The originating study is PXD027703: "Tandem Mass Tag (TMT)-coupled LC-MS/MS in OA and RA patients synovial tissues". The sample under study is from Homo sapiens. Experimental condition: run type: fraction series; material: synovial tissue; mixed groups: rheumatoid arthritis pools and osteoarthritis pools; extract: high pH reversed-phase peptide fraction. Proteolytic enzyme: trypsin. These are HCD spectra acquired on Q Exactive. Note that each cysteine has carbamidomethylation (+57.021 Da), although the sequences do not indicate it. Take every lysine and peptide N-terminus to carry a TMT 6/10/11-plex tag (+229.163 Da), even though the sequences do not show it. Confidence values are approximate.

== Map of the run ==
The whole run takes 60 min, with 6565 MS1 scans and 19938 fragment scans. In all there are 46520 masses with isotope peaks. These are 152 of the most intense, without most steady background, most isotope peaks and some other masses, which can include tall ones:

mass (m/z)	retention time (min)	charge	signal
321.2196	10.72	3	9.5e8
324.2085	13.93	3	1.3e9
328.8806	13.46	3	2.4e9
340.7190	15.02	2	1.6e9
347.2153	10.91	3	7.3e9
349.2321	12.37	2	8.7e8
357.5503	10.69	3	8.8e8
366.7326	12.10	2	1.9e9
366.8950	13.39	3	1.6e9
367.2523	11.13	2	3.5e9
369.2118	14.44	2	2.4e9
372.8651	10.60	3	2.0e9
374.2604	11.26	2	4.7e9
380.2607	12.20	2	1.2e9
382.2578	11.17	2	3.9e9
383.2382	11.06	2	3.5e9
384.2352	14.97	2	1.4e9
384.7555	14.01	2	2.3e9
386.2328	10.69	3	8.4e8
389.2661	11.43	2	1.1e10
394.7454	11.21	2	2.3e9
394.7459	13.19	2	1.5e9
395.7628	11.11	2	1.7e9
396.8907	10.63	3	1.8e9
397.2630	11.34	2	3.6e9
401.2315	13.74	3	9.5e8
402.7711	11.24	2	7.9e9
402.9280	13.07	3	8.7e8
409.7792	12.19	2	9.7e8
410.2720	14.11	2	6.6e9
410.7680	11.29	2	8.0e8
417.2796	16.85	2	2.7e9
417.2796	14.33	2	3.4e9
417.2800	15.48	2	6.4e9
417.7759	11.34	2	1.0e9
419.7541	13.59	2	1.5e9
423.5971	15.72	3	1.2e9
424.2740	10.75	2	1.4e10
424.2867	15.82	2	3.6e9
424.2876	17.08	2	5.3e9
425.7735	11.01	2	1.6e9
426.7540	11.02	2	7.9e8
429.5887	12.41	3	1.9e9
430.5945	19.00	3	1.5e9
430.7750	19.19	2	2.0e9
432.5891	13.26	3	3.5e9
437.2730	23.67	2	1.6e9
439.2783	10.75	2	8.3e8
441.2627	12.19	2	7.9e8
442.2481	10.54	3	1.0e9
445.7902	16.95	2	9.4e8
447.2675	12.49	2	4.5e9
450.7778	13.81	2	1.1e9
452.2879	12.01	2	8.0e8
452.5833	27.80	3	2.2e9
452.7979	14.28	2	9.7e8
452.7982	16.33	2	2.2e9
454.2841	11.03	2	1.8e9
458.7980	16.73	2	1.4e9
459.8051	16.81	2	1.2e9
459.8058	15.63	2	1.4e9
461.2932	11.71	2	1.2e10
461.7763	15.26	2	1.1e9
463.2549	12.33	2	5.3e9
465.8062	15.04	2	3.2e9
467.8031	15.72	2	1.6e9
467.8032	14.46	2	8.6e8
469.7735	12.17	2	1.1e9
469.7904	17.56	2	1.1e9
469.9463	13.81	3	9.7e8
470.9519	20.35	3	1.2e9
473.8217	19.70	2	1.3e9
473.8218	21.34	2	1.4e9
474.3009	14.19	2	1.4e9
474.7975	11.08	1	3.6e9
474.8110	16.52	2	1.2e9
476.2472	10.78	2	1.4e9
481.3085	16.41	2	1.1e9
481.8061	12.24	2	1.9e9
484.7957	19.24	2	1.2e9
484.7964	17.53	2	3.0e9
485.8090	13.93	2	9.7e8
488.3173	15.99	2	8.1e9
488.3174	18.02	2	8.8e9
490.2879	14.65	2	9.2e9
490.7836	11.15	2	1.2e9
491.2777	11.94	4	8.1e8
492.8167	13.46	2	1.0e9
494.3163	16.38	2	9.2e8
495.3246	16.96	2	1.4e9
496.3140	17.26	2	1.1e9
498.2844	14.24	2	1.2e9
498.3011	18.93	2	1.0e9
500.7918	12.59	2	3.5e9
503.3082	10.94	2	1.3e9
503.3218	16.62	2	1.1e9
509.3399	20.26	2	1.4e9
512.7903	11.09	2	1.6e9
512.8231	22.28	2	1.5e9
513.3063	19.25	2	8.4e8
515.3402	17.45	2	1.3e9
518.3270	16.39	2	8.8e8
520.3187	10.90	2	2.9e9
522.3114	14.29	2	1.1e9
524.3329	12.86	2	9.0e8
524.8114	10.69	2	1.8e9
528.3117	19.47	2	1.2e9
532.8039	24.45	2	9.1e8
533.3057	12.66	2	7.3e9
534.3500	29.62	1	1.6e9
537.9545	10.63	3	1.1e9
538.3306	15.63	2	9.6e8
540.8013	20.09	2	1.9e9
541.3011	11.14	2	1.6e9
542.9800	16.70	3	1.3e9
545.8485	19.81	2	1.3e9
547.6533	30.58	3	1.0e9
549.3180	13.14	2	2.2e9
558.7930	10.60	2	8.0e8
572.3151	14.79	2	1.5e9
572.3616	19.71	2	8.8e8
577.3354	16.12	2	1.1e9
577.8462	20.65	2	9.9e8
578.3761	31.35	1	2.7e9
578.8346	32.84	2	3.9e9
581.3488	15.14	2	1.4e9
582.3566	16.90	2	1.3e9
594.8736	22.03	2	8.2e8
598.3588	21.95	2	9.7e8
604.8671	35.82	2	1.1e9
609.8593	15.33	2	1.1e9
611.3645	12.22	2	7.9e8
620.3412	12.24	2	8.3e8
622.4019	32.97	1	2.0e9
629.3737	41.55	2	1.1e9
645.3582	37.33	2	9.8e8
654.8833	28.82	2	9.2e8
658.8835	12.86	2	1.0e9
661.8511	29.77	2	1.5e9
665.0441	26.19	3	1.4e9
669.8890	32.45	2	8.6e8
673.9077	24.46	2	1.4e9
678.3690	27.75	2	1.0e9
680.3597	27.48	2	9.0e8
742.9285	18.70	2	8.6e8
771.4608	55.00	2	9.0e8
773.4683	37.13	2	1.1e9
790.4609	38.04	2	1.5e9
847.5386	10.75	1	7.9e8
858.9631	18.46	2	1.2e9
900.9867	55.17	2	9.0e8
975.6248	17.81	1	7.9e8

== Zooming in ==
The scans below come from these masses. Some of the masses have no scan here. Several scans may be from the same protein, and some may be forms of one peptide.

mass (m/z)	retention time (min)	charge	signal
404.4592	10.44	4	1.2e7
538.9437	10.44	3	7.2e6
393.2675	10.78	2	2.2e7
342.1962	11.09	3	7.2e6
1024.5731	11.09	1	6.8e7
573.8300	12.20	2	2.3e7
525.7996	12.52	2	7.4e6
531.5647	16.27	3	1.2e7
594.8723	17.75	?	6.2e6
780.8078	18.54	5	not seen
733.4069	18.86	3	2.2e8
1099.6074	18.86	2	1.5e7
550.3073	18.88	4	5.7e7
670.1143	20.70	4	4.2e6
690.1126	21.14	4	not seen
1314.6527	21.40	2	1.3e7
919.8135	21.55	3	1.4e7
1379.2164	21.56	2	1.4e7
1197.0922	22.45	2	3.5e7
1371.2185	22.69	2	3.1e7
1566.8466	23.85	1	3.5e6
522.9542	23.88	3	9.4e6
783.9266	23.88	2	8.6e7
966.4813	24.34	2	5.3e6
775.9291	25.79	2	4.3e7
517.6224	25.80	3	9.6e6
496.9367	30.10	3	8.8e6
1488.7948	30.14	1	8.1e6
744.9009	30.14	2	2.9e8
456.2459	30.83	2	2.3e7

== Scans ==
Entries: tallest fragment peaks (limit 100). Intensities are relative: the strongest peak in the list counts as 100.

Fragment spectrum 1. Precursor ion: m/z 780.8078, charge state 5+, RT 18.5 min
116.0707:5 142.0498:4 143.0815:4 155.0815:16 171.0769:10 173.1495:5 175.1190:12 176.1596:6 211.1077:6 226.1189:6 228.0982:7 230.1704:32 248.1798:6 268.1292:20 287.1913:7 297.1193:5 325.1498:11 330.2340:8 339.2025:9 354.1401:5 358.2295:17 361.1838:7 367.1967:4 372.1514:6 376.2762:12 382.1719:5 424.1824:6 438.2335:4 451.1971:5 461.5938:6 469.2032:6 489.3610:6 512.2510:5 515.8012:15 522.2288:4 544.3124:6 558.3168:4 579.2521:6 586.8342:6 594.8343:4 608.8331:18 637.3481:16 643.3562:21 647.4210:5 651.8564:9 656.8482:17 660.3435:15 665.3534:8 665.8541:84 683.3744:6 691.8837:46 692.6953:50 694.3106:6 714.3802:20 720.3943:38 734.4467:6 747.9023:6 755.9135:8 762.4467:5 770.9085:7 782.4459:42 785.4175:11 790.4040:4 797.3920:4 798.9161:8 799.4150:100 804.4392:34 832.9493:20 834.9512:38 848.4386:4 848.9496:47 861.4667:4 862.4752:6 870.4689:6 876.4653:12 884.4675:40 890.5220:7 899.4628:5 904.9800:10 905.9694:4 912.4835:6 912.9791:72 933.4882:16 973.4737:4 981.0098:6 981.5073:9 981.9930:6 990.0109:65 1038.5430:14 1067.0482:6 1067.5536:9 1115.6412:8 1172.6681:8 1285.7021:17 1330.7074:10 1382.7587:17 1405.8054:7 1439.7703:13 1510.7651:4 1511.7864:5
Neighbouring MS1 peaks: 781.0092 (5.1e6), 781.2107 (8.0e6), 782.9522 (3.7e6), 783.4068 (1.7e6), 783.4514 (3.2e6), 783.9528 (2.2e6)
Explained peaks:
  175.1190 y1
  361.1838 y3
  1115.6412 y8
  558.3168 y8++
  1172.6681 y9
  586.8342 y9++
  1285.7021 y10
  643.3562 y10++
  1382.7587 y11
  691.8837 y11++
  461.5938 y11+++
  1439.7703 y12
  720.3943 y12++
  755.9135 y13++
  804.4392 y14++
  832.9493 y15++
  876.4653 y16++
  904.9800 y17++
  933.4882 y18++
  990.0109 y19++
  660.3435 y19+++
  1038.5430 y20++
  692.6953 y20+++
  1067.0482 y21++
  287.1913 b1
  358.2295 b2
  714.3802 b11++
  770.9085 b12++
  799.4150 b13++
  848.9496 b14++
  884.4675 b15++
  912.9791 b16++
  683.3744 y11-NH3++
  981.0098 y19-H2O++
  981.5073 y19-NH3++
  790.4040 b13-H2O++
  330.2340 a2
  143.0815 int(P(ox)G-CO)
  155.0815 int(GP)
  171.0769 int(P(ox)G)
  211.1077 int(PP(ox))
  226.1189 int(AGP)
  228.0982 int(GGP(ox))
  268.1292 int(GPP(ox))
  325.1498 int(GPP(ox)G)
  372.1514 int(P(ox)GGSG)
  469.2032 int(P(ox)GP(ox)QG)
  230.1704 whole tag
  1067.5536 y21++ M+1
Assignment: GAP(ox)GEKGEGGP(ox)P(ox)GVAGPP(ox)GGSGPAGPP(ox)GP(ox)QGVKGER [0.65]; or something unlisted [0.35]
Source protein: Collagen alpha-1(III) chain (COL3A1, P02461), if the peptide is right

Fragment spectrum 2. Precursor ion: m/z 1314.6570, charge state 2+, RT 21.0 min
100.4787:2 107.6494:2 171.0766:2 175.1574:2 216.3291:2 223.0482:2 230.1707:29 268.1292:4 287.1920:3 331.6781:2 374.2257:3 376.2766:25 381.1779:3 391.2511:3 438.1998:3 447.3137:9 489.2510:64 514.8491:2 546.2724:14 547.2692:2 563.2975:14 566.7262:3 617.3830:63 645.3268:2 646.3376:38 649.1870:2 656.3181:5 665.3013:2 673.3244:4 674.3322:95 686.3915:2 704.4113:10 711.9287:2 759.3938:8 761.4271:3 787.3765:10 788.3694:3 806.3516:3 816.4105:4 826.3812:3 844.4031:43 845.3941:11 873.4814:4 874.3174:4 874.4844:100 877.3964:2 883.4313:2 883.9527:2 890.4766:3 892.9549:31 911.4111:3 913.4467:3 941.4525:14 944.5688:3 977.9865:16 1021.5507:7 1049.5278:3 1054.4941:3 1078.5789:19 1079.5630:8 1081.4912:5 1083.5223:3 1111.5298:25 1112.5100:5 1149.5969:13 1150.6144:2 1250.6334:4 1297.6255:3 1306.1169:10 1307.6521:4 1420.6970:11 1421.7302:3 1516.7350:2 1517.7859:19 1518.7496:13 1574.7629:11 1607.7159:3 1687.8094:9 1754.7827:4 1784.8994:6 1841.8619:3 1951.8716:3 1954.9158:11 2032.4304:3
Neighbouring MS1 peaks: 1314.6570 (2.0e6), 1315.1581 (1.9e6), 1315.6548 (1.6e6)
Explained peaks:
  376.2766 y1
  447.3137 y2
  617.3830 y4
  704.4113 y5
  761.4271 y6
  874.4844 y7
  1021.5507 y8
  1078.5789 y9
  1517.7859 y14
  759.3938 y14++
  1784.8994 y17
  892.9549 y17++
  977.9865 y19++
  287.1920 b1
  374.2257 b2
  489.2510 b3
  546.2724 b4
  674.3322 b5
  787.3765 b6
  844.4031 b7
  941.4525 b8
  1054.4941 b9
  1111.5298 b10
  883.9527 y17-H2O++
  656.3181 b5-H2O
  826.3812 b7-H2O
  646.3376 a5
  816.4105 a7
  1083.5223 a10
  171.0766 int(P(ox)G)
  268.1292 int(P(ox)GP)
  381.1779 int(P(ox)GPP(ox))
  438.1998 int(P(ox)GPP(ox)G)
  230.1707 whole tag
Assignment: GSDGQP(ox)GPP(ox)GPP(ox)GTAGFP(ox)GSP(ox)GAK [0.70]; or something unlisted [0.30]
Source protein: Collagen alpha-1(III) chain (COL3A1, P02461), if the peptide is right

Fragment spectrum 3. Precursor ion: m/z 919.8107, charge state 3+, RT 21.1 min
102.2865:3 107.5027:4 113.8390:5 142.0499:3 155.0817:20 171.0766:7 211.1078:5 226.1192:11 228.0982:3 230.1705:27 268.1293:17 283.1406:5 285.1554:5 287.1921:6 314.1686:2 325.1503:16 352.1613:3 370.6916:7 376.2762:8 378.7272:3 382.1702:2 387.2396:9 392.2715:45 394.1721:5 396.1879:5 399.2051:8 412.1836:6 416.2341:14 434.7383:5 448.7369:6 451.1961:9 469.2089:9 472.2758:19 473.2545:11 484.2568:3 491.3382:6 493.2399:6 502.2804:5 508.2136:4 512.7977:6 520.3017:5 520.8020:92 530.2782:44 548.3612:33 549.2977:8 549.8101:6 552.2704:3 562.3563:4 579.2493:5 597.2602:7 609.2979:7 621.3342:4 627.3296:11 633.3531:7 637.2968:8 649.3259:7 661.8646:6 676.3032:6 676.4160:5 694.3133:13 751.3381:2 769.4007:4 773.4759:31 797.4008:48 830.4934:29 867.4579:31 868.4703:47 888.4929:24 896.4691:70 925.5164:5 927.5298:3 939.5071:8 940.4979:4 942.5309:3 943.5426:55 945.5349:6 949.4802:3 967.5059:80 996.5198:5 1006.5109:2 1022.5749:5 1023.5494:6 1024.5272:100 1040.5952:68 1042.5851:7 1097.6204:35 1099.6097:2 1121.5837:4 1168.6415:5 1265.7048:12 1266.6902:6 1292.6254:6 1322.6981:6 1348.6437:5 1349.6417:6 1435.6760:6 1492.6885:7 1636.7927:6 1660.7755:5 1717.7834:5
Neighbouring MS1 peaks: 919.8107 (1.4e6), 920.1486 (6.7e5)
Explained peaks: nothing assigned
Assignment: unidentified

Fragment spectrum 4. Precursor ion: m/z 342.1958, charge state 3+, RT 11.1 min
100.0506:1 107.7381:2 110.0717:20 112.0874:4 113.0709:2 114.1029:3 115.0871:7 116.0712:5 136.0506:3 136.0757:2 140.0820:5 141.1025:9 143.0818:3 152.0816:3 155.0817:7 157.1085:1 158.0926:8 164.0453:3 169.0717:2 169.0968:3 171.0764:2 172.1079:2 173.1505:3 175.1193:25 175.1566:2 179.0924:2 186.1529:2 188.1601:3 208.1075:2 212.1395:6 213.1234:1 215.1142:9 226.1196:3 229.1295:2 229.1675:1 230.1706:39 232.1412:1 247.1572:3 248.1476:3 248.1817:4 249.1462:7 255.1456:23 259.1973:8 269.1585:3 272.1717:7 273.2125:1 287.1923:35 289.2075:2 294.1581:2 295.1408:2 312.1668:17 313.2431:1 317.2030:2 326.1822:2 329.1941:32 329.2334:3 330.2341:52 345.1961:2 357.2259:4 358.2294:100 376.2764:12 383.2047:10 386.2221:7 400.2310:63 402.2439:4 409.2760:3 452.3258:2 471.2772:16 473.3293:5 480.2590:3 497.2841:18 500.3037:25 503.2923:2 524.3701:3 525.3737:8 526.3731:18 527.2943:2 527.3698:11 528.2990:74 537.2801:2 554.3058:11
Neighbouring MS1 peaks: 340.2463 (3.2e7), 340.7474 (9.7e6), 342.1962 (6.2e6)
Explained peaks:
  175.1193 y1
  272.1717 y2
  329.1941 y3
  400.2310 y4
  497.2841 y5
  249.1462 y5++
  554.3058 y6
  326.1822 y7++
  287.1923 b1
  471.2772 b3
  528.2990 b4
  157.1085 y1-H2O
  158.0926 y1-NH3
  255.1456 y2-NH3
  312.1668 y3-NH3
  383.2047 y4-NH3
  480.2590 y5-NH3
  537.2801 y6-NH3
  259.1973 a1
  500.3037 a4
  141.1025 int(PA-CO)
  155.0817 int(PG)
  169.0968 int(PA)
  226.1196 int(GPA)
  112.0874 imm. R-NH3
  230.1706 whole tag
Assignment: GSPGPAGPR [0.99]
Source protein: Collagen alpha-1(III) chain (COL3A1, P02461)

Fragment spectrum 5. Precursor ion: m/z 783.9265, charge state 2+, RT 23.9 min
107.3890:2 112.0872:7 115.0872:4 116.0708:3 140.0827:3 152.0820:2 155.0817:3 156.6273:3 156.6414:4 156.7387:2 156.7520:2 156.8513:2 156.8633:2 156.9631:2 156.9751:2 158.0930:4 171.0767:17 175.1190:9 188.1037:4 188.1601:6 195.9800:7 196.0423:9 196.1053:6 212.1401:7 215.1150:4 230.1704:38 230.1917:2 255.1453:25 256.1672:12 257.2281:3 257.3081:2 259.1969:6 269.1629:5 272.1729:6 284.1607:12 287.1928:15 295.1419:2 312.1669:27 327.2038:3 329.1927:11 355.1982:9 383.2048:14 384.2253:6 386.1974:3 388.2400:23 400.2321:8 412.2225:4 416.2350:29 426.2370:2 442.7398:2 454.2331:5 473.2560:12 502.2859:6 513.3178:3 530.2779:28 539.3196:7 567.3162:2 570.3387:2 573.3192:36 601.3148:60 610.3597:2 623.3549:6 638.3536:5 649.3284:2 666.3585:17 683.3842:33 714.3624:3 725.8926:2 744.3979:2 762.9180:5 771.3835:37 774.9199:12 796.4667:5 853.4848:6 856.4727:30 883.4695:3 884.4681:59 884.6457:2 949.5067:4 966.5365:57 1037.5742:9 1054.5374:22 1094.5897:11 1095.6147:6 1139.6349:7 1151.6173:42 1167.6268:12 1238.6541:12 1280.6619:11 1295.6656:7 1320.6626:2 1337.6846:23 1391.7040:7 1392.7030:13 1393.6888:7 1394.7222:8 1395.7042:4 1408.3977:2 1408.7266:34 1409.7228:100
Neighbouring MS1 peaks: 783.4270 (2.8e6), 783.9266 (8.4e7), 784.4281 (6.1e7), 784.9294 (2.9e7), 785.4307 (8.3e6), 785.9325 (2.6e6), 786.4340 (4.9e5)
Explained peaks:
  175.1190 y1
  272.1729 y2
  329.1927 y3
  400.2321 y4
  513.3178 y5
  570.3387 y6
  683.3842 y7
  796.4667 y8
  853.4848 y9
  966.5365 y10
  1037.5742 y11
  1094.5897 y12
  1151.6173 y13
  1280.6619 y14
  287.1928 b1
  416.2350 b2
  473.2560 b3
  530.2779 b4
  601.3148 b5
  714.3624 b6
  771.3835 b7
  884.4681 b8
  1054.5374 b10
  1167.6268 b11
  1238.6541 b12
  158.0930 y1-NH3
  255.1453 y2-NH3
  312.1669 y3-NH3
  383.2048 y4-NH3
  666.3585 y7-NH3
  949.5067 y10-NH3
  259.1969 a1
  388.2400 a2
  502.2859 a4
  573.3192 a5
  856.4727 a8
  774.9199 prec-H2O++
  155.0817 int(GP)
  171.0767 int(P(ox)G)
  284.1607 int(P(ox)GL)
  355.1982 int(AP(ox)GL)
  412.2225 int(P(ox)GIAG)
  454.2331 int(P(ox)GLP(ox)G)
  567.3162 int(P(ox)GLP(ox)GI)
  112.0872 imm. R-NH3
  230.1704 whole tag
Assignment: GEGGAP(ox)GLP(ox)GIAGPR [0.90]
Source protein: Collagen alpha-1(III) chain (COL3A1, P02461)

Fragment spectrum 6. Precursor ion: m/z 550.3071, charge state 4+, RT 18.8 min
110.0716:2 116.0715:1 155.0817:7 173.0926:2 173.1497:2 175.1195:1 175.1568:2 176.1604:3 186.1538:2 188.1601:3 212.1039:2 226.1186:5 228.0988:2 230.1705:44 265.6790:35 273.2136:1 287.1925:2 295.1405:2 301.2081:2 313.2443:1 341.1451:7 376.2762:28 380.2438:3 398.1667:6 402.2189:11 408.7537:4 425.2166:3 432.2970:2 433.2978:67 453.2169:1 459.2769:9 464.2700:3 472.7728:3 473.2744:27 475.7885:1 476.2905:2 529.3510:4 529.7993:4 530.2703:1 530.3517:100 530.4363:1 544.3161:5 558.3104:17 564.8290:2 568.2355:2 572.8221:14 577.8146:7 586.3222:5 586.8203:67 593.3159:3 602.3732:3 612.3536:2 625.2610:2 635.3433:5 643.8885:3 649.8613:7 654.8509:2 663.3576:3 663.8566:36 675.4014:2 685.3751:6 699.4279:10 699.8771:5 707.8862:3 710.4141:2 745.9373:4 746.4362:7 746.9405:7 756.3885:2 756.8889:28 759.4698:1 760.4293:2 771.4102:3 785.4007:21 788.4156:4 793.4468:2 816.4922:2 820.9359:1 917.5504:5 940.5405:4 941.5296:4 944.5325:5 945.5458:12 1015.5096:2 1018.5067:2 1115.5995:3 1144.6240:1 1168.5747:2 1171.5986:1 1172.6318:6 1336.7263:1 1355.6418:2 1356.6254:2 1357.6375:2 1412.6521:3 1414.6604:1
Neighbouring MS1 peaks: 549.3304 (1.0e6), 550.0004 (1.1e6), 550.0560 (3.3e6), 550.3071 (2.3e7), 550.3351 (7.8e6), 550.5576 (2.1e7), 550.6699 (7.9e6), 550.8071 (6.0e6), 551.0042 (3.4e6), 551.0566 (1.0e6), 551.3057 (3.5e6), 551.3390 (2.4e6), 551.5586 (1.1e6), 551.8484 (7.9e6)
Explained peaks:
  376.2762 y1
  433.2978 y2
  530.3517 y3
  265.6790 y3++
  287.1925 b1
  402.2189 b2
  380.2438 b3++
  816.4922 b4
  408.7537 b4++
  945.5458 b5
  473.2744 b5++
  529.7993 b6++
  558.3104 b7++
  1172.6318 b8
  586.8203 b8++
  635.3433 b9++
  663.8566 b10++
  756.8889 b12++
  785.4007 b13++
  464.2700 b5-H2O++
  577.8146 b8-H2O++
  654.8509 b10-H2O++
  917.5504 a5
  155.0817 int(GP)
  212.1039 int(GGP)
  226.1186 int(PGA)
  228.0988 int(P(ox)GG)
  341.1451 int(PGAD)
  398.1667 int(PGADG)
  230.1705 whole tag
Assignment: GDKGEP(ox)GGPGADGVPGK [0.90]
Source protein: Collagen alpha-1(III) chain (COL3A1, P02461)

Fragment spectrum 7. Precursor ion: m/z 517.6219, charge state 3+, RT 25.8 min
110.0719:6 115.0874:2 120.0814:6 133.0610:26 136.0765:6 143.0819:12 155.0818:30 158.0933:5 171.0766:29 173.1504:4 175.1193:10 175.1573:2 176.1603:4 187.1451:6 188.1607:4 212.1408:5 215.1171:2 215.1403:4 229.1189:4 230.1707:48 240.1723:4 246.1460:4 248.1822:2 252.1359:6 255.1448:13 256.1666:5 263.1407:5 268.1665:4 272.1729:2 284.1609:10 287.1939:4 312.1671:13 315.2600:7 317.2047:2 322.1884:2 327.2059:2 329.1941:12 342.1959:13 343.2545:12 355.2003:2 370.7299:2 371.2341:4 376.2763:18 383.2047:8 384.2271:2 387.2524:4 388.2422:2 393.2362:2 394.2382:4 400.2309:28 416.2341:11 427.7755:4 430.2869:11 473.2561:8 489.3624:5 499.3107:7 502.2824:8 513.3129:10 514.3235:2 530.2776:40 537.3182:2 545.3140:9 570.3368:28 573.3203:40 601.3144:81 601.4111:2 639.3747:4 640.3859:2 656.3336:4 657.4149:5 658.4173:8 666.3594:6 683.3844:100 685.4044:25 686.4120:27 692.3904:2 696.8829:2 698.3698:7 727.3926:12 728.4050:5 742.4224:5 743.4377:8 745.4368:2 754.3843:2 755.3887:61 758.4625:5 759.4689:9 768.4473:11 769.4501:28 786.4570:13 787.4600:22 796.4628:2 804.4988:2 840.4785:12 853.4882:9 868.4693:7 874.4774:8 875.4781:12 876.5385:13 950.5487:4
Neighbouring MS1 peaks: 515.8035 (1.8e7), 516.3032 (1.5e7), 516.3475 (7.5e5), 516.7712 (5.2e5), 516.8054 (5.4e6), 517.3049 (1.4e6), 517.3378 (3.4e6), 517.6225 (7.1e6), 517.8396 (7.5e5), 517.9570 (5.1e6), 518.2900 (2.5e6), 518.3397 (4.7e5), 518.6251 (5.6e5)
Against scan 5, this peptide measures about 15.99 Da lighter. Recurring here: that scan's y2, y3, y4, y5, y6, y7, y8 and y9. Moved by the same mass: scan 5's b6 to 698.3698, b7 to 755.3887, b8 to 868.4693, y10 to 950.5487.
Explained peaks:
  175.1193 y1
  272.1729 y2
  329.1941 y3
  400.2309 y4
  513.3129 y5
  570.3368 y6
  683.3844 y7
  342.1959 y7++
  796.4628 y8
  853.4882 y9
  950.5487 y10
  287.1939 b1
  416.2341 b2
  473.2561 b3
  530.2776 b4
  601.3144 b5
  698.3698 b6
  755.3887 b7
  868.4693 b8
  158.0933 y1-NH3
  255.1448 y2-NH3
  312.1671 y3-NH3
  383.2047 y4-NH3
  666.3594 y7-NH3
  388.2422 a2
  502.2824 a4
  573.3203 a5
  727.3926 a7
  840.4785 a8
  143.0819 int(P(ox)G-CO)
  155.0818 int(PG)
  171.0766 int(P(ox)G)
  268.1665 int(PGL)
  284.1609 int(GLP(ox))
  355.2003 int(P(ox)GIA)
  230.1707 whole tag
Assignment: GEGGAPGLP(ox)GIAGPR [0.90]
Source protein: Collagen alpha-1(III) chain (COL3A1, P02461)

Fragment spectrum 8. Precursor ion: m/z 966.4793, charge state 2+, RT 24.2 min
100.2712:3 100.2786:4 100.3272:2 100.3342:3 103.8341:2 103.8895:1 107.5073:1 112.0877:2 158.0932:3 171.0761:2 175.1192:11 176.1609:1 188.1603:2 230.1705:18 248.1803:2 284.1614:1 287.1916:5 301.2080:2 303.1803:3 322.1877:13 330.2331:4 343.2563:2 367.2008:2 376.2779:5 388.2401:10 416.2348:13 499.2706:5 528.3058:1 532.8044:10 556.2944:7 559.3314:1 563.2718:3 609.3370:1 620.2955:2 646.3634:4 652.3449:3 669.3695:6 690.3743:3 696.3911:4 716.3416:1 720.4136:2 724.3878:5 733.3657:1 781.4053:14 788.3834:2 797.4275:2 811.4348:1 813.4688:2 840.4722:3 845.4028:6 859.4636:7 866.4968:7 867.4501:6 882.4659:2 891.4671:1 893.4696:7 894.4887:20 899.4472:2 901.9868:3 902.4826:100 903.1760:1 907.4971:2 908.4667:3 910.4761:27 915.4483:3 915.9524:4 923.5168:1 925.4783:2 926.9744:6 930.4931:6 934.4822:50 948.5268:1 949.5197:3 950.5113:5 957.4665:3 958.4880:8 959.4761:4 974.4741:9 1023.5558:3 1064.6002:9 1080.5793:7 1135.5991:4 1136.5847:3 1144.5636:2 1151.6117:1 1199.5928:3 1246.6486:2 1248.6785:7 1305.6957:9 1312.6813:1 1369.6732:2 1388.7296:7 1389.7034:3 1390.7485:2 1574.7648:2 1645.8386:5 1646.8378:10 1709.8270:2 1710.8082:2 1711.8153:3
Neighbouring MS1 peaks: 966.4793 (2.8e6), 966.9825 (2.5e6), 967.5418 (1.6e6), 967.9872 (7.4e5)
Explained peaks:
  175.1192 y1
  303.1803 y3
  733.3657 y7
  974.4741 y10
  1312.6813 y14
  287.1916 b1
  416.2348 b2
  563.2718 b3
  620.2955 b4
  788.3834 b6
  845.4028 b7
  958.4880 b8
  1199.5928 b11
  1369.6732 b13
  158.0932 y1-NH3
  669.3695 y7-CH4SO
  716.3416 y7-NH3
  797.4275 y9-CH4SO
  910.4761 y10-CH4SO
  1023.5558 y11-CH4SO
  1080.5793 y12-CH4SO
  1151.6117 y13-CH4SO
  1248.6785 y14-CH4SO
  1305.6957 y15-CH4SO
  499.2706 b3-CH4SO
  556.2944 b4-CH4SO
  724.3878 b6-CH4SO
  781.4053 b7-CH4SO
  894.4887 b8-CH4SO
  1135.5991 b11-CH4SO
  388.2401 a2
  930.4931 a8
  934.4822 prec-CH4SO++
  957.4665 prec-H2O++
  112.0877 imm. R-NH3
  230.1705 whole tag
Assignment: GEM(ox)GPAGIP(ox)GAP(ox)GLM(ox)GAR [0.40]; or something unlisted [0.60]
Source protein: Collagen alpha-1(III) chain (COL3A1, P02461), if the peptide is right

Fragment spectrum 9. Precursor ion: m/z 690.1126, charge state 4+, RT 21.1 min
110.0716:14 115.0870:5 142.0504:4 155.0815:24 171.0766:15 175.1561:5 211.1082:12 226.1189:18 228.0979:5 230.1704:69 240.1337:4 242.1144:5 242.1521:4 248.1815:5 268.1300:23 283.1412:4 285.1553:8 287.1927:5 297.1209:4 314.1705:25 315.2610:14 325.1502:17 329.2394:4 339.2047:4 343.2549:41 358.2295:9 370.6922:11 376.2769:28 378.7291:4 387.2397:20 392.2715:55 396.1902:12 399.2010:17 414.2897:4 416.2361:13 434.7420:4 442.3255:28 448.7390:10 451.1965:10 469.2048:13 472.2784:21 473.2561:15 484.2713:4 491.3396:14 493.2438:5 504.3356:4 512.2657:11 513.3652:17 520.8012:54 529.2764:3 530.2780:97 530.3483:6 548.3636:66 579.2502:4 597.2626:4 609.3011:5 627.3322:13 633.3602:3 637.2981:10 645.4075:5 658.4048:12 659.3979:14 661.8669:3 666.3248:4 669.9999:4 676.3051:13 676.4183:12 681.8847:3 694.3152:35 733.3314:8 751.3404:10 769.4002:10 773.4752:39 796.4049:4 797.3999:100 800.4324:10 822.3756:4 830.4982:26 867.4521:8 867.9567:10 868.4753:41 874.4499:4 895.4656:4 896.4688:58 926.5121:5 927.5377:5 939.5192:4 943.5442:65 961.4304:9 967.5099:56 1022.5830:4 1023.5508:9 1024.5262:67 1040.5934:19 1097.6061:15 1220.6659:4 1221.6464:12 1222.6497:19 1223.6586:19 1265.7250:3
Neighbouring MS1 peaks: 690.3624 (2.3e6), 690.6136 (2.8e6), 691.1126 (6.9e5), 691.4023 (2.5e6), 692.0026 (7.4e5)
Explained peaks: nothing assigned
Assignment: none found

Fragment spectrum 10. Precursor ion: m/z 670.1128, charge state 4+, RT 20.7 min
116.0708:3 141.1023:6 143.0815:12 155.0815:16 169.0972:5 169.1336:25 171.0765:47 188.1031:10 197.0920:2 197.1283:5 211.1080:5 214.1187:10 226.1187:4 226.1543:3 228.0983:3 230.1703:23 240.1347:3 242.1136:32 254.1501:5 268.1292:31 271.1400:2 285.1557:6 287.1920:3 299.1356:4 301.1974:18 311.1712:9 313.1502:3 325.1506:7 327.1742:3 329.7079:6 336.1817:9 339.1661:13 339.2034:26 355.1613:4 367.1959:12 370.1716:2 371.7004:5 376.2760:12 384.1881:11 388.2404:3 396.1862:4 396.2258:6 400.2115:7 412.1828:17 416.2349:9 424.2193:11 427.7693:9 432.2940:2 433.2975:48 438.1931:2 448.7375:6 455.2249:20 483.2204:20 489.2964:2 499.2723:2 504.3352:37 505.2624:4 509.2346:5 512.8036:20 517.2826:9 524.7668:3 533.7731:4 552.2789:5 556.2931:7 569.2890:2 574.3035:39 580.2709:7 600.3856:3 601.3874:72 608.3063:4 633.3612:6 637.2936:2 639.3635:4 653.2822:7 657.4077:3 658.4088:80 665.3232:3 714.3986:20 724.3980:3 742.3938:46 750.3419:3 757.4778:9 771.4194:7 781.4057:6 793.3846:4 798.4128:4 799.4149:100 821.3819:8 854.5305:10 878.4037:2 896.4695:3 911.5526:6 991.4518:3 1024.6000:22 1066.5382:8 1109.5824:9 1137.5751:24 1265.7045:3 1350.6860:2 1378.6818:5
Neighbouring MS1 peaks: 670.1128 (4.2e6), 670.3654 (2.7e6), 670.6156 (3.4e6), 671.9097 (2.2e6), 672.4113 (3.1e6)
Explained peaks:
  376.2760 y1
  433.2975 y2
  504.3352 y3
  601.3874 y4
  301.1974 y4++
  658.4088 y5
  329.7079 y5++
  757.4778 y6
  854.5305 y7
  427.7693 y7++
  911.5526 y8
  287.1920 b1
  416.2349 b2
  569.2890 b4-H2O
  388.2404 a2
  226.1187 int(PGA)
  242.1136 int(GSP)
  254.1501 int(GPV)
  299.1356 int(GSPG)
  311.1712 int(GPVG)
  313.1502 int(SPGA)
  230.1703 whole tag
Assignment: GENGSPGAPGAPGHPGPPGPVGPAGK isolated at M+3 [0.85]; or something unlisted [0.15]
Source protein: Collagen alpha-1(III) chain (COL3A1, P02461)

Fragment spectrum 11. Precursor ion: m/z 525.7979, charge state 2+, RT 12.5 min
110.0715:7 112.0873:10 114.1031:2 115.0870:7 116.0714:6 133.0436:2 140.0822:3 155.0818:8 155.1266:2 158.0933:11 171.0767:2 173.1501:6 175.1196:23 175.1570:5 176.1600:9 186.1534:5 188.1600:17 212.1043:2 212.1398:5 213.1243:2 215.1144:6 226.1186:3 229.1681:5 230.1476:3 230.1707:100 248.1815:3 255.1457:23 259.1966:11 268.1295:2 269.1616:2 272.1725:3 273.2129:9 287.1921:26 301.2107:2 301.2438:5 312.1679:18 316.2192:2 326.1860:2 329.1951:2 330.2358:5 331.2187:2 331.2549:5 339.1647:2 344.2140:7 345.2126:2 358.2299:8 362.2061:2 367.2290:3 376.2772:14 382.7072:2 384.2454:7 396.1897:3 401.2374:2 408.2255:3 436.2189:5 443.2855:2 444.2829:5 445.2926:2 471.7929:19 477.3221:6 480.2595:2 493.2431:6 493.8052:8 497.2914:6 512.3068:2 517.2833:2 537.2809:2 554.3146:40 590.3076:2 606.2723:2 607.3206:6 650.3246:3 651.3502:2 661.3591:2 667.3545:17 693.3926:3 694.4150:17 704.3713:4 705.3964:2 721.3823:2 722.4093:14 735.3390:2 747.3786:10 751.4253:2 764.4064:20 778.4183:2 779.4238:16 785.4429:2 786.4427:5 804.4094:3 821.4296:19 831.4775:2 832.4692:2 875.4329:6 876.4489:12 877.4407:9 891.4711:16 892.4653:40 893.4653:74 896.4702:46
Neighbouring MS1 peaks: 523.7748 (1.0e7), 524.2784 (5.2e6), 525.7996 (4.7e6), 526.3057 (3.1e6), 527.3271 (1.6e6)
Explained peaks:
  175.1196 y1
  272.1725 y2
  329.1951 y3
  667.3545 y7
  764.4064 y8
  382.7072 y8++
  287.1921 b1
  384.2454 b2
  722.4093 b6
  779.4238 b7
  158.0933 y1-NH3
  255.1457 y2-NH3
  312.1679 y3-NH3
  650.3246 y7-NH3
  747.3786 y8-NH3
  259.1966 a1
  694.4150 a6
  517.2833 prec-NH3++
  339.1647 int(PGPS)
  396.1897 int(PGPSG)
  436.2189 int(PPGPS)
  493.2431 int(PPGPSG)
  112.0873 imm. R-NH3
  230.1707 whole tag
Assignment: GPPGPSGPR [0.95]
Source protein: Collagen alpha-1(III) chain (COL3A1, P02461) (or a close relative)

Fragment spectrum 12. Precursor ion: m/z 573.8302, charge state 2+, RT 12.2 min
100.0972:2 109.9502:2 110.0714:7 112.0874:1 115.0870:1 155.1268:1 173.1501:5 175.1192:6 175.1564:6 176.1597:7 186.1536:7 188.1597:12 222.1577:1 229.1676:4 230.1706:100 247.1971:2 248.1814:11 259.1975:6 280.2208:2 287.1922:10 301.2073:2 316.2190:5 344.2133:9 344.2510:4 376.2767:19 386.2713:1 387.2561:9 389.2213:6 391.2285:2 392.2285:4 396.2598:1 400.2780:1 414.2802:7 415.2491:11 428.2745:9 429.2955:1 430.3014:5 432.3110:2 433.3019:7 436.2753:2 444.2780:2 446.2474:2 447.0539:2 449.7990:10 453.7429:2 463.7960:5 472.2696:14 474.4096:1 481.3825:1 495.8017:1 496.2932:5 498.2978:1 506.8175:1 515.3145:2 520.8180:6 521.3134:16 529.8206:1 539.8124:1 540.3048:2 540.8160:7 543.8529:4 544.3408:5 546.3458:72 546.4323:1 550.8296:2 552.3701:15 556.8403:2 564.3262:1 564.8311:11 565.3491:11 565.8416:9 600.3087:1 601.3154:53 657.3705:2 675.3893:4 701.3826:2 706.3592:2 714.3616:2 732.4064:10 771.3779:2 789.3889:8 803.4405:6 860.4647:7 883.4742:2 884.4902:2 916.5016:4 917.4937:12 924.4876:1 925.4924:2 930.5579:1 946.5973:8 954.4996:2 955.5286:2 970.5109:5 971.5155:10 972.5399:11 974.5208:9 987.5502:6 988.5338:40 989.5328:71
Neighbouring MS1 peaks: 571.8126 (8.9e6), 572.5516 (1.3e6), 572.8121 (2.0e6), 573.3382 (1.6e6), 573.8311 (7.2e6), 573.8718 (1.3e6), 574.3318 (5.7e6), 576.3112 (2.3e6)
Explained peaks:
  376.2767 y1
  433.3019 y2
  546.3458 y3
  675.3893 y4
  732.4064 y5
  803.4405 y6
  860.4647 y7
  287.1922 b1
  344.2133 b2
  415.2491 b3
  472.2696 b4
  601.3154 b5
  714.3616 b6
  771.3779 b7
  657.3705 y4-H2O
  259.1975 a1
  316.2190 a2
  387.2561 a3
  444.2780 a4
  564.8311 prec-H2O++
  230.1706 whole tag
Assignment: GGAGEP(ox)GK [0.90]
Source protein: Collagen alpha-1(III) chain (COL3A1, P02461) (or a close relative)

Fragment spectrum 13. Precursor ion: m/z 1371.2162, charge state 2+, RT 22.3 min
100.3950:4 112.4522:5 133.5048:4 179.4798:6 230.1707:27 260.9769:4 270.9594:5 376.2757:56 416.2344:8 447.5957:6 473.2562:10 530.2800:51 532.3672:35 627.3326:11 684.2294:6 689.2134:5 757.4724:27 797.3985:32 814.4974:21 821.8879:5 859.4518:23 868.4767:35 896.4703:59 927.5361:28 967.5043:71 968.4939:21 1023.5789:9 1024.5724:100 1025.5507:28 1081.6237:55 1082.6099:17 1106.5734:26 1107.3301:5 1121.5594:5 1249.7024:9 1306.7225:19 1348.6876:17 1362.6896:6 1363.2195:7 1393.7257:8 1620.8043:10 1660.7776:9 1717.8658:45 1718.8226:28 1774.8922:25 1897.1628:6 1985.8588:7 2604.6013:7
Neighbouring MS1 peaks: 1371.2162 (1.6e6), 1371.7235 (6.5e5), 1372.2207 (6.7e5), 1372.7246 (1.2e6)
Explained peaks:
  376.2757 y1
  532.3672 y3
  757.4724 y5
  814.4974 y6
  927.5361 y7
  1081.6237 y9
  1249.7024 y11
  1306.7225 y12
  859.4518 y17++
  1106.5734 y23++
  416.2344 b2
  473.2562 b3
  530.2800 b4
  627.3326 b5
  797.3985 b7
  896.4703 b8
  967.5043 b9
  1121.5594 b11
  1348.6876 b14
  1717.8658 b19
  868.4767 a8
  1362.6896 prec-NH3++
  230.1707 whole tag
Assignment: GEGGPP(ox)GVAGPP(ox)GGSGPAGPP(ox)GPQGVK [0.70]; or something unlisted [0.30]
Source protein: Collagen alpha-1(III) chain (COL3A1, P02461), if the peptide is right

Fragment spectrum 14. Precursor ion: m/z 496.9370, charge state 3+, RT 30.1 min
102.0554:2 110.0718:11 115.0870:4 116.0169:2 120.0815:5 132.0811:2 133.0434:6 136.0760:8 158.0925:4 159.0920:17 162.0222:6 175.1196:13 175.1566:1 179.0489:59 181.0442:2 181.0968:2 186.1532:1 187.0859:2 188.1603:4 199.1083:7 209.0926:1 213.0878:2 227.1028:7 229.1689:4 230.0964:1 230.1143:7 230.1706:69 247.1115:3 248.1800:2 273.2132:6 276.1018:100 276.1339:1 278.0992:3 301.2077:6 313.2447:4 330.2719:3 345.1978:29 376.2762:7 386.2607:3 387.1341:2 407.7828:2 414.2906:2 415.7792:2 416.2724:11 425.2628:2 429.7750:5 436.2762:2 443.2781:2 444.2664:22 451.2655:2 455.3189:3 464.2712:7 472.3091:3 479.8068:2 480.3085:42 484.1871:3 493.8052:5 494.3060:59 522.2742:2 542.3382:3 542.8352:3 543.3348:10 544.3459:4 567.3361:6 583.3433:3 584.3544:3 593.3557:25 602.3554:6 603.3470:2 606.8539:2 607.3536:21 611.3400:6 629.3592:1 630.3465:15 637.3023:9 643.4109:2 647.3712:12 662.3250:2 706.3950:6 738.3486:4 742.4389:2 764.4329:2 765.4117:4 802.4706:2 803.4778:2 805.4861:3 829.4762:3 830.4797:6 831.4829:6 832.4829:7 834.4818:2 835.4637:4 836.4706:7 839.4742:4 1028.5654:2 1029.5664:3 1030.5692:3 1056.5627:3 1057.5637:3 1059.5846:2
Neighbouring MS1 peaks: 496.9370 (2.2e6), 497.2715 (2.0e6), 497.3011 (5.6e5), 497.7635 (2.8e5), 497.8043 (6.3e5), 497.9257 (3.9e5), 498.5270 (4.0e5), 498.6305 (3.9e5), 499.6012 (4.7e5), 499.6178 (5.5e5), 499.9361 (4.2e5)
Explained peaks:
  179.0489 y1
  276.1018 y2
  345.1978 b1
  444.2664 b2
  630.3465 b3
  494.3060 b4++
  542.8352 b5++
  607.3536 b6++
  387.1341 y3-H2O
  484.1871 y4-H2O
  647.3712 b7-NH3++
  416.2724 a2
  602.3554 a3
  199.1083 int(PE-CO)
  209.0926 int(PE-H2O)
  227.1028 int(PE)
  455.3189 int(KP)
  544.3459 int(WK)
  643.4109 int(VWK)
  102.0554 imm. E
  133.0434 imm. C(cam)
  159.0920 imm. W
  230.1706 whole tag
Assignment: DVWKPEPC [0.99]
Source protein: Collagen alpha-1(III) chain (COL3A1, P02461) (or a close relative)

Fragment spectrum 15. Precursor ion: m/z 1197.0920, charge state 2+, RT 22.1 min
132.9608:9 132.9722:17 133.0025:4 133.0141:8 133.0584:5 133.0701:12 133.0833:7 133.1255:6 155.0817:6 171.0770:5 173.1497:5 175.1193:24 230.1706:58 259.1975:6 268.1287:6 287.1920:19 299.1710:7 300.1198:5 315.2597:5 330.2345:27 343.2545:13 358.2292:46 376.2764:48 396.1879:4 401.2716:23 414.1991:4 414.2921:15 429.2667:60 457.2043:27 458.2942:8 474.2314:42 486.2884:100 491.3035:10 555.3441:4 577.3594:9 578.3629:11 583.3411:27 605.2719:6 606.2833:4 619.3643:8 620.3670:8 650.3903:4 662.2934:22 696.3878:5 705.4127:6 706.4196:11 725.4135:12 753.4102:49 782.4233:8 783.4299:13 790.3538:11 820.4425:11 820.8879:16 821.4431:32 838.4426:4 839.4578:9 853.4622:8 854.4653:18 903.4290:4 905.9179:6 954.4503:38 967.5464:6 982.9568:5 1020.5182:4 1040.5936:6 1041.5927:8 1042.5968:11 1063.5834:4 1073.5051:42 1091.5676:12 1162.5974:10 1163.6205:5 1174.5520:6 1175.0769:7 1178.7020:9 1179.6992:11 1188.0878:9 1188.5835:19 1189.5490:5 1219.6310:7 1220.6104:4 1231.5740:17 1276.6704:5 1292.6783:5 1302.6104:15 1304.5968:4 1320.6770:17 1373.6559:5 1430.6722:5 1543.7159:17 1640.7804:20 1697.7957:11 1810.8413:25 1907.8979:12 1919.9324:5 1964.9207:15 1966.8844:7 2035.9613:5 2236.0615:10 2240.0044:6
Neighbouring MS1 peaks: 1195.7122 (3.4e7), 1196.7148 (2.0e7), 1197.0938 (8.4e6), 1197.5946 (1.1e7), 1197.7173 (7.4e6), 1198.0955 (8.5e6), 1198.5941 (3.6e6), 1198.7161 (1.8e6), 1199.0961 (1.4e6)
Explained peaks:
  175.1193 y1
  474.2314 y4
  605.2719 y5
  662.2934 y6
  790.3538 y7
  903.4290 y8
  1073.5051 y10
  1174.5520 y11
  1231.5740 y12
  1302.6104 y13
  1373.6559 y14
  1430.6722 y15
  1543.7159 y16
  1640.7804 y17
  820.8879 y17++
  1697.7957 y18
  1810.8413 y19
  905.9179 y19++
  1907.8979 y20
  954.4503 y20++
  1964.9207 y21
  982.9568 y21++
  2035.9613 y22
  287.1920 b1
  358.2292 b2
  429.2667 b3
  486.2884 b4
  583.3411 b5
  696.3878 b6
  753.4102 b7
  1091.5676 b11
  1162.5974 b12
  1219.6310 b13
  1320.6770 b14
  457.2043 y4-NH3
  259.1975 a1
  330.2345 a2
  401.2716 a3
  458.2942 a4
  555.3441 a5
  725.4135 a7
  1292.6783 a14
  1188.0878 prec-H2O++
  1188.5835 prec-NH3++
  155.0817 int(GP)
  171.0770 int(P(ox)G)
  268.1287 int(GPP(ox))
  299.1710 int(GLQ)
  300.1198 int(P(ox)GE)
  230.1706 whole tag
Assignment: GAAGPP(ox)GPP(ox)GAAGTP(ox)GLQGMP(ox)GER [0.75]; or something unlisted [0.25]
Source protein: Collagen alpha-1(III) chain (COL3A1, P02461), if the peptide is right

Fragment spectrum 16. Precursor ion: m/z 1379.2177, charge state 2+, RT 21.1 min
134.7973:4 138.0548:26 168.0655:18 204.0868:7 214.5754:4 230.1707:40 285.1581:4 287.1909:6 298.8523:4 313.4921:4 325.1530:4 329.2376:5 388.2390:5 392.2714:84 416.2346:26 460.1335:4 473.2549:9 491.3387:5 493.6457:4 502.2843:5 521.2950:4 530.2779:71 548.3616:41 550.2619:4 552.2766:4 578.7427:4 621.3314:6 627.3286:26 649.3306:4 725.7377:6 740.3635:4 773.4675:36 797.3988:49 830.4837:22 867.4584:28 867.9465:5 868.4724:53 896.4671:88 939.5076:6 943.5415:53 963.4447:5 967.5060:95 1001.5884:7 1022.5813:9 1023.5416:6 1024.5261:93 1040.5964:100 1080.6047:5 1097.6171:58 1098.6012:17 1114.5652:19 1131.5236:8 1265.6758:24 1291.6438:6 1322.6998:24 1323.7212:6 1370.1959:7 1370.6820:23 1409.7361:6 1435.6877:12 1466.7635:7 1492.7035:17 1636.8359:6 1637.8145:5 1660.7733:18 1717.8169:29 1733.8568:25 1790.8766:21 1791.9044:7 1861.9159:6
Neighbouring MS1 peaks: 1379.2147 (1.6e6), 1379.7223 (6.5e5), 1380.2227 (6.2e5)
Explained peaks: nothing assigned
Assignment: none found

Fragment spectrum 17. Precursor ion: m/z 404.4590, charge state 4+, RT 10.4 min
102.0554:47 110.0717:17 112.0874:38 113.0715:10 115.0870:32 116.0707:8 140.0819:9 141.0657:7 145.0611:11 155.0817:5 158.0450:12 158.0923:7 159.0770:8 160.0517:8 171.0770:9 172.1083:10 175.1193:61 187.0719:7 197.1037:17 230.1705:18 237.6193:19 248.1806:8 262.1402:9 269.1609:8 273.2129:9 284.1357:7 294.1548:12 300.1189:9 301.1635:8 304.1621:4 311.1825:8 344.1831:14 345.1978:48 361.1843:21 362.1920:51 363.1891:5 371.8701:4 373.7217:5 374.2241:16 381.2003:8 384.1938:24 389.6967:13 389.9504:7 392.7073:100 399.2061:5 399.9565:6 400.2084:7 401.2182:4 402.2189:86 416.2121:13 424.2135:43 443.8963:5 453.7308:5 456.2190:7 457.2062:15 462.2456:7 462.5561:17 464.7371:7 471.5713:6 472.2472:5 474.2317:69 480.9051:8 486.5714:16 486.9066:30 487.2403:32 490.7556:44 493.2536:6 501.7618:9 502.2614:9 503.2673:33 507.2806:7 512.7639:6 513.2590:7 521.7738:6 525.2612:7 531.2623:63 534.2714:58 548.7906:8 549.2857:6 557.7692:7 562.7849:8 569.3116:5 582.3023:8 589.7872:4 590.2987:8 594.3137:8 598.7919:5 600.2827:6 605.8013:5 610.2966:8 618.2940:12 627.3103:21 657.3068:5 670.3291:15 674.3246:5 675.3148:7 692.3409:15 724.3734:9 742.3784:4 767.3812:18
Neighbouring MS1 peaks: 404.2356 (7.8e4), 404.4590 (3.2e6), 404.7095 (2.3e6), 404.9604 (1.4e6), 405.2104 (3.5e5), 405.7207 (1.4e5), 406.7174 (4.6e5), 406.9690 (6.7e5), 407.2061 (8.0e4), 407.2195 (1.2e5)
Explained peaks:
  175.1193 y1
  304.1621 y2
  361.1843 y3
  474.2317 y4
  237.6193 y4++
  344.1831 y6++
  392.7073 y7++
  262.1402 y7+++
  362.1920 y10+++
  424.2135 y12+++
  345.1978 b1
  402.2189 b2
  531.2623 b3
  618.2940 b4
  675.3148 b5
  416.2121 b6++
  464.7371 b7++
  493.2536 b8++
  381.2003 b9+++
  480.9051 b12+++
  158.0923 y1-NH3
  456.2190 y4-H2O
  457.2062 y4-NH3
  670.3291 y6-NH3
  767.3812 y7-NH3
  384.1938 y7-NH3++
  462.2456 y8-NH3++
  490.7556 y9-NH3++
  534.2714 y10-NH3++
  598.7919 y11-NH3++
  600.2827 b4-H2O
  657.3068 b5-H2O
  562.7849 b9-NH3++
  374.2241 a2
  503.2673 a3
  590.2987 a4
  399.9565 prec-H2O++++
  145.0611 int(SG)
  155.0817 int(PG)
  159.0770 int(GE-CO)
  171.0770 int(P(ox)G)
  187.0719 int(GE)
  300.1189 int(P(ox)GE)
  301.1635 int(SGR)
  311.1825 int(GRP)
  610.2966 int(PGRP(ox)GE)
  102.0554 imm. E
  112.0874 imm. R-NH3
  230.1705 whole tag
  400.2084 prec-H2O++++ M+1
Assignment: DGESGRPGRP(ox)GER [0.90]
Source protein: Collagen alpha-1(III) chain (COL3A1, P02461)

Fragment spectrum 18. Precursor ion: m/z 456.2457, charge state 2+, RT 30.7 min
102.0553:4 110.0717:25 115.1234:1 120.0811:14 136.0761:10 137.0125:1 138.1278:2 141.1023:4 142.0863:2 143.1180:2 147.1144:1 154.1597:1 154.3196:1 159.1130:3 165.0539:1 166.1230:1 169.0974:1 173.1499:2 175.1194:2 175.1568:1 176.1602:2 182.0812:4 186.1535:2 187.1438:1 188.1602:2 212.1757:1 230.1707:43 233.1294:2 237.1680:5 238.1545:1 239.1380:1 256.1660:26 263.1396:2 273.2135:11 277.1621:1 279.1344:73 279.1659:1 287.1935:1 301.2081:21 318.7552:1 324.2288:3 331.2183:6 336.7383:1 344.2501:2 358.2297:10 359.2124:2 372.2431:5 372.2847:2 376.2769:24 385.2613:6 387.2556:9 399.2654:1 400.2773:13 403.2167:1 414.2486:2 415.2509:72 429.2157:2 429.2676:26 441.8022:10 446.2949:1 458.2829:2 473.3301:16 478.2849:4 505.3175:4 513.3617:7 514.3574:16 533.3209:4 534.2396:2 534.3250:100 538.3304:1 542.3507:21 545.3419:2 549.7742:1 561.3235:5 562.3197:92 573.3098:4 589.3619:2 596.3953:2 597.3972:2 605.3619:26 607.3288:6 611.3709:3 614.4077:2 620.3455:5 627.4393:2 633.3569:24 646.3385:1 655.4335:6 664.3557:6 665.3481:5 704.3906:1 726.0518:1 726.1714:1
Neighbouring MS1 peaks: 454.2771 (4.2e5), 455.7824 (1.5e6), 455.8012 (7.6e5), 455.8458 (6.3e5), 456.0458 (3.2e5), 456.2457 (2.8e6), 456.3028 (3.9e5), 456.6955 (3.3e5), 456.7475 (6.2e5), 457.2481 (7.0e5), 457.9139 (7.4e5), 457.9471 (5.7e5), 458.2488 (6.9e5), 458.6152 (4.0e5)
Explained peaks:
  182.0812 y1
  279.1344 y2
  301.2081 b1
  358.2297 b2
  415.2509 b3
  562.3197 b4
  633.3569 b5
  273.2135 a1
  387.2556 a3
  534.3250 a4
  605.3619 a5
  120.0811 imm. F
  136.0761 imm. Y
  230.1707 whole tag
Assignment: AGGFAPY [0.95]
Source protein: Collagen alpha-1(III) chain (COL3A1, P02461)

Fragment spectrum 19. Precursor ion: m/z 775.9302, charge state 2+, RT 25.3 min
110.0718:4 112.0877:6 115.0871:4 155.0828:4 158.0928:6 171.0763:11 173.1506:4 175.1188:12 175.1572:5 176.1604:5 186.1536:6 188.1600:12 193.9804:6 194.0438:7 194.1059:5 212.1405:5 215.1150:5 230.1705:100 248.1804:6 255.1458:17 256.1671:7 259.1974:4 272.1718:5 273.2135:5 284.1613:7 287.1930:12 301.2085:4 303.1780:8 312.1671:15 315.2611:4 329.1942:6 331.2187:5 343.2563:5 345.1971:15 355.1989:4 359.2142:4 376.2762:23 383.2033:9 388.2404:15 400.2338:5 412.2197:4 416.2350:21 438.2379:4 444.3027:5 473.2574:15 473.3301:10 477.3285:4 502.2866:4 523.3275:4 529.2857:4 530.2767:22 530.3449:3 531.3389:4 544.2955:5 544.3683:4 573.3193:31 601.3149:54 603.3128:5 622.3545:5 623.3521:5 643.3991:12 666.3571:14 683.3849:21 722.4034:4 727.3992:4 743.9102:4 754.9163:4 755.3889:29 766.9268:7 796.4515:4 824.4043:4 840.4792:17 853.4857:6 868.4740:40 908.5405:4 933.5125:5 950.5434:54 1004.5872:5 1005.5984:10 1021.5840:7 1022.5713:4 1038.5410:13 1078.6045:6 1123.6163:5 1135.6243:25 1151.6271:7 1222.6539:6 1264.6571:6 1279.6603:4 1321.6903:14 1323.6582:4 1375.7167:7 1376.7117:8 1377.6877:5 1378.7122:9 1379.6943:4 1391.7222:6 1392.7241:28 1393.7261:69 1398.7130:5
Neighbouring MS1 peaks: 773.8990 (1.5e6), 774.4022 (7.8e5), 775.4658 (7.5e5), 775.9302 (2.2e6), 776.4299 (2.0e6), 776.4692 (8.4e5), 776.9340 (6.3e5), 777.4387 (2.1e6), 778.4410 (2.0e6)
The same neutral mass as scan 7, in a different charge state. The peaks in common include scan 7's b8, y1, y2, y3, y4, y7, y9 and y10.
Explained peaks:
  175.1188 y1
  272.1718 y2
  329.1942 y3
  400.2338 y4
  683.3849 y7
  853.4857 y9
  950.5434 y10
  1021.5840 y11
  1078.6045 y12
  1135.6243 y13
  1264.6571 y14
  287.1930 b1
  416.2350 b2
  473.2574 b3
  530.2767 b4
  601.3149 b5
  755.3889 b7
  868.4740 b8
  1038.5410 b10
  1151.6271 b11
  1222.6539 b12
  158.0928 y1-NH3
  255.1458 y2-NH3
  312.1671 y3-NH3
  383.2033 y4-NH3
  666.3571 y7-NH3
  933.5125 y10-NH3
  259.1974 a1
  388.2404 a2
  502.2866 a4
  573.3193 a5
  727.3992 a7
  840.4792 a8
  766.9268 prec-H2O++
  155.0828 int(PG)
  171.0763 int(P(ox)G)
  284.1613 int(GLP(ox))
  355.1989 int(P(ox)GIA)
  412.2197 int(P(ox)GIAG)
  438.2379 int(PGLP(ox)G)
  112.0877 imm. R-NH3
  230.1705 whole tag
Assignment: GEGGAPGLP(ox)GIAGPR [0.75]; or something unlisted [0.25]
Source protein: Collagen alpha-1(III) chain (COL3A1, P02461), if the peptide is right

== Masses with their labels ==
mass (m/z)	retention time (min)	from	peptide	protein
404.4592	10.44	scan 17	DGESGRPGRP(ox)GER	COL3A1
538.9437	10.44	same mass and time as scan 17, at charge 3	DGESGRPGRP(ox)GER	COL3A1
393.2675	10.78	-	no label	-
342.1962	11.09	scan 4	GSPGPAGPR	COL3A1
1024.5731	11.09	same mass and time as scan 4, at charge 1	GSPGPAGPR	COL3A1
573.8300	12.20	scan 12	GGAGEP(ox)GK	COL3A1 (or a close relative)
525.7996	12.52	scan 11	GPPGPSGPR	COL3A1 (or a close relative)
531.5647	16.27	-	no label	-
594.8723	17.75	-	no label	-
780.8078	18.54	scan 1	GAP(ox)GEKGEGGP(ox)P(ox)GVAGPP(ox)GGSGPAGPP(ox)GP(ox)QGVKGER (uncertain)	COL3A1, if the peptide is right
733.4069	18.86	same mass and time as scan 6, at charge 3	GDKGEP(ox)GGPGADGVPGK	COL3A1
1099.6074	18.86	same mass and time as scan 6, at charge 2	GDKGEP(ox)GGPGADGVPGK	COL3A1
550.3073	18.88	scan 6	GDKGEP(ox)GGPGADGVPGK	COL3A1
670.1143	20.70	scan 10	GENGSPGAPGAPGHPGPPGPVGPAGK isolated at M+3	COL3A1
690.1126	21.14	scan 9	no label	-
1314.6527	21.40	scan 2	GSDGQP(ox)GPP(ox)GPP(ox)GTAGFP(ox)GSP(ox)GAK (uncertain)	COL3A1, if the peptide is right
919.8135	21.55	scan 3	no label	-
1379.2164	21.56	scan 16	no label	-
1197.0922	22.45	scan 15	GAAGPP(ox)GPP(ox)GAAGTP(ox)GLQGMP(ox)GER (uncertain)	COL3A1, if the peptide is right
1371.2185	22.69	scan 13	GEGGPP(ox)GVAGPP(ox)GGSGPAGPP(ox)GPQGVK (uncertain)	COL3A1, if the peptide is right
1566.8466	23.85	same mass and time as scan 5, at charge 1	GEGGAP(ox)GLP(ox)GIAGPR	COL3A1
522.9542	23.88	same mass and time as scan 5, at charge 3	GEGGAP(ox)GLP(ox)GIAGPR	COL3A1
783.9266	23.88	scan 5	GEGGAP(ox)GLP(ox)GIAGPR	COL3A1
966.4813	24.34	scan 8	GEM(ox)GPAGIP(ox)GAP(ox)GLM(ox)GAR (only a guess)	COL3A1, if the peptide is right
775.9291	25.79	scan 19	GEGGAPGLP(ox)GIAGPR (uncertain)	COL3A1, if the peptide is right
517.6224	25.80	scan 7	GEGGAPGLP(ox)GIAGPR	COL3A1
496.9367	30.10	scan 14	DVWKPEPC	COL3A1 (or a close relative)
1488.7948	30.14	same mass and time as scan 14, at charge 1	DVWKPEPC	COL3A1 (or a close relative)
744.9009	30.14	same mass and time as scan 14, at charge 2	DVWKPEPC	COL3A1 (or a close relative)
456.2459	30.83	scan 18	AGGFAPY	COL3A1

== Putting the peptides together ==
- Scans 4, 5, 6, 7, 10, 11, 12, 14, 17 and 18: 9 peptides of Collagen alpha-1(III) chain (COL3A1, P02461). These scans cover residues 43-50, 230-242, 429-436, 564-572, 741-757, 780-794, 1035-1060, 1131-1139 and 1213-1219 of its 1466 residues. 3 of the peptides could also come from a close relative. Scans 1, 2, 8, 13, 15 and 19 may belong here too.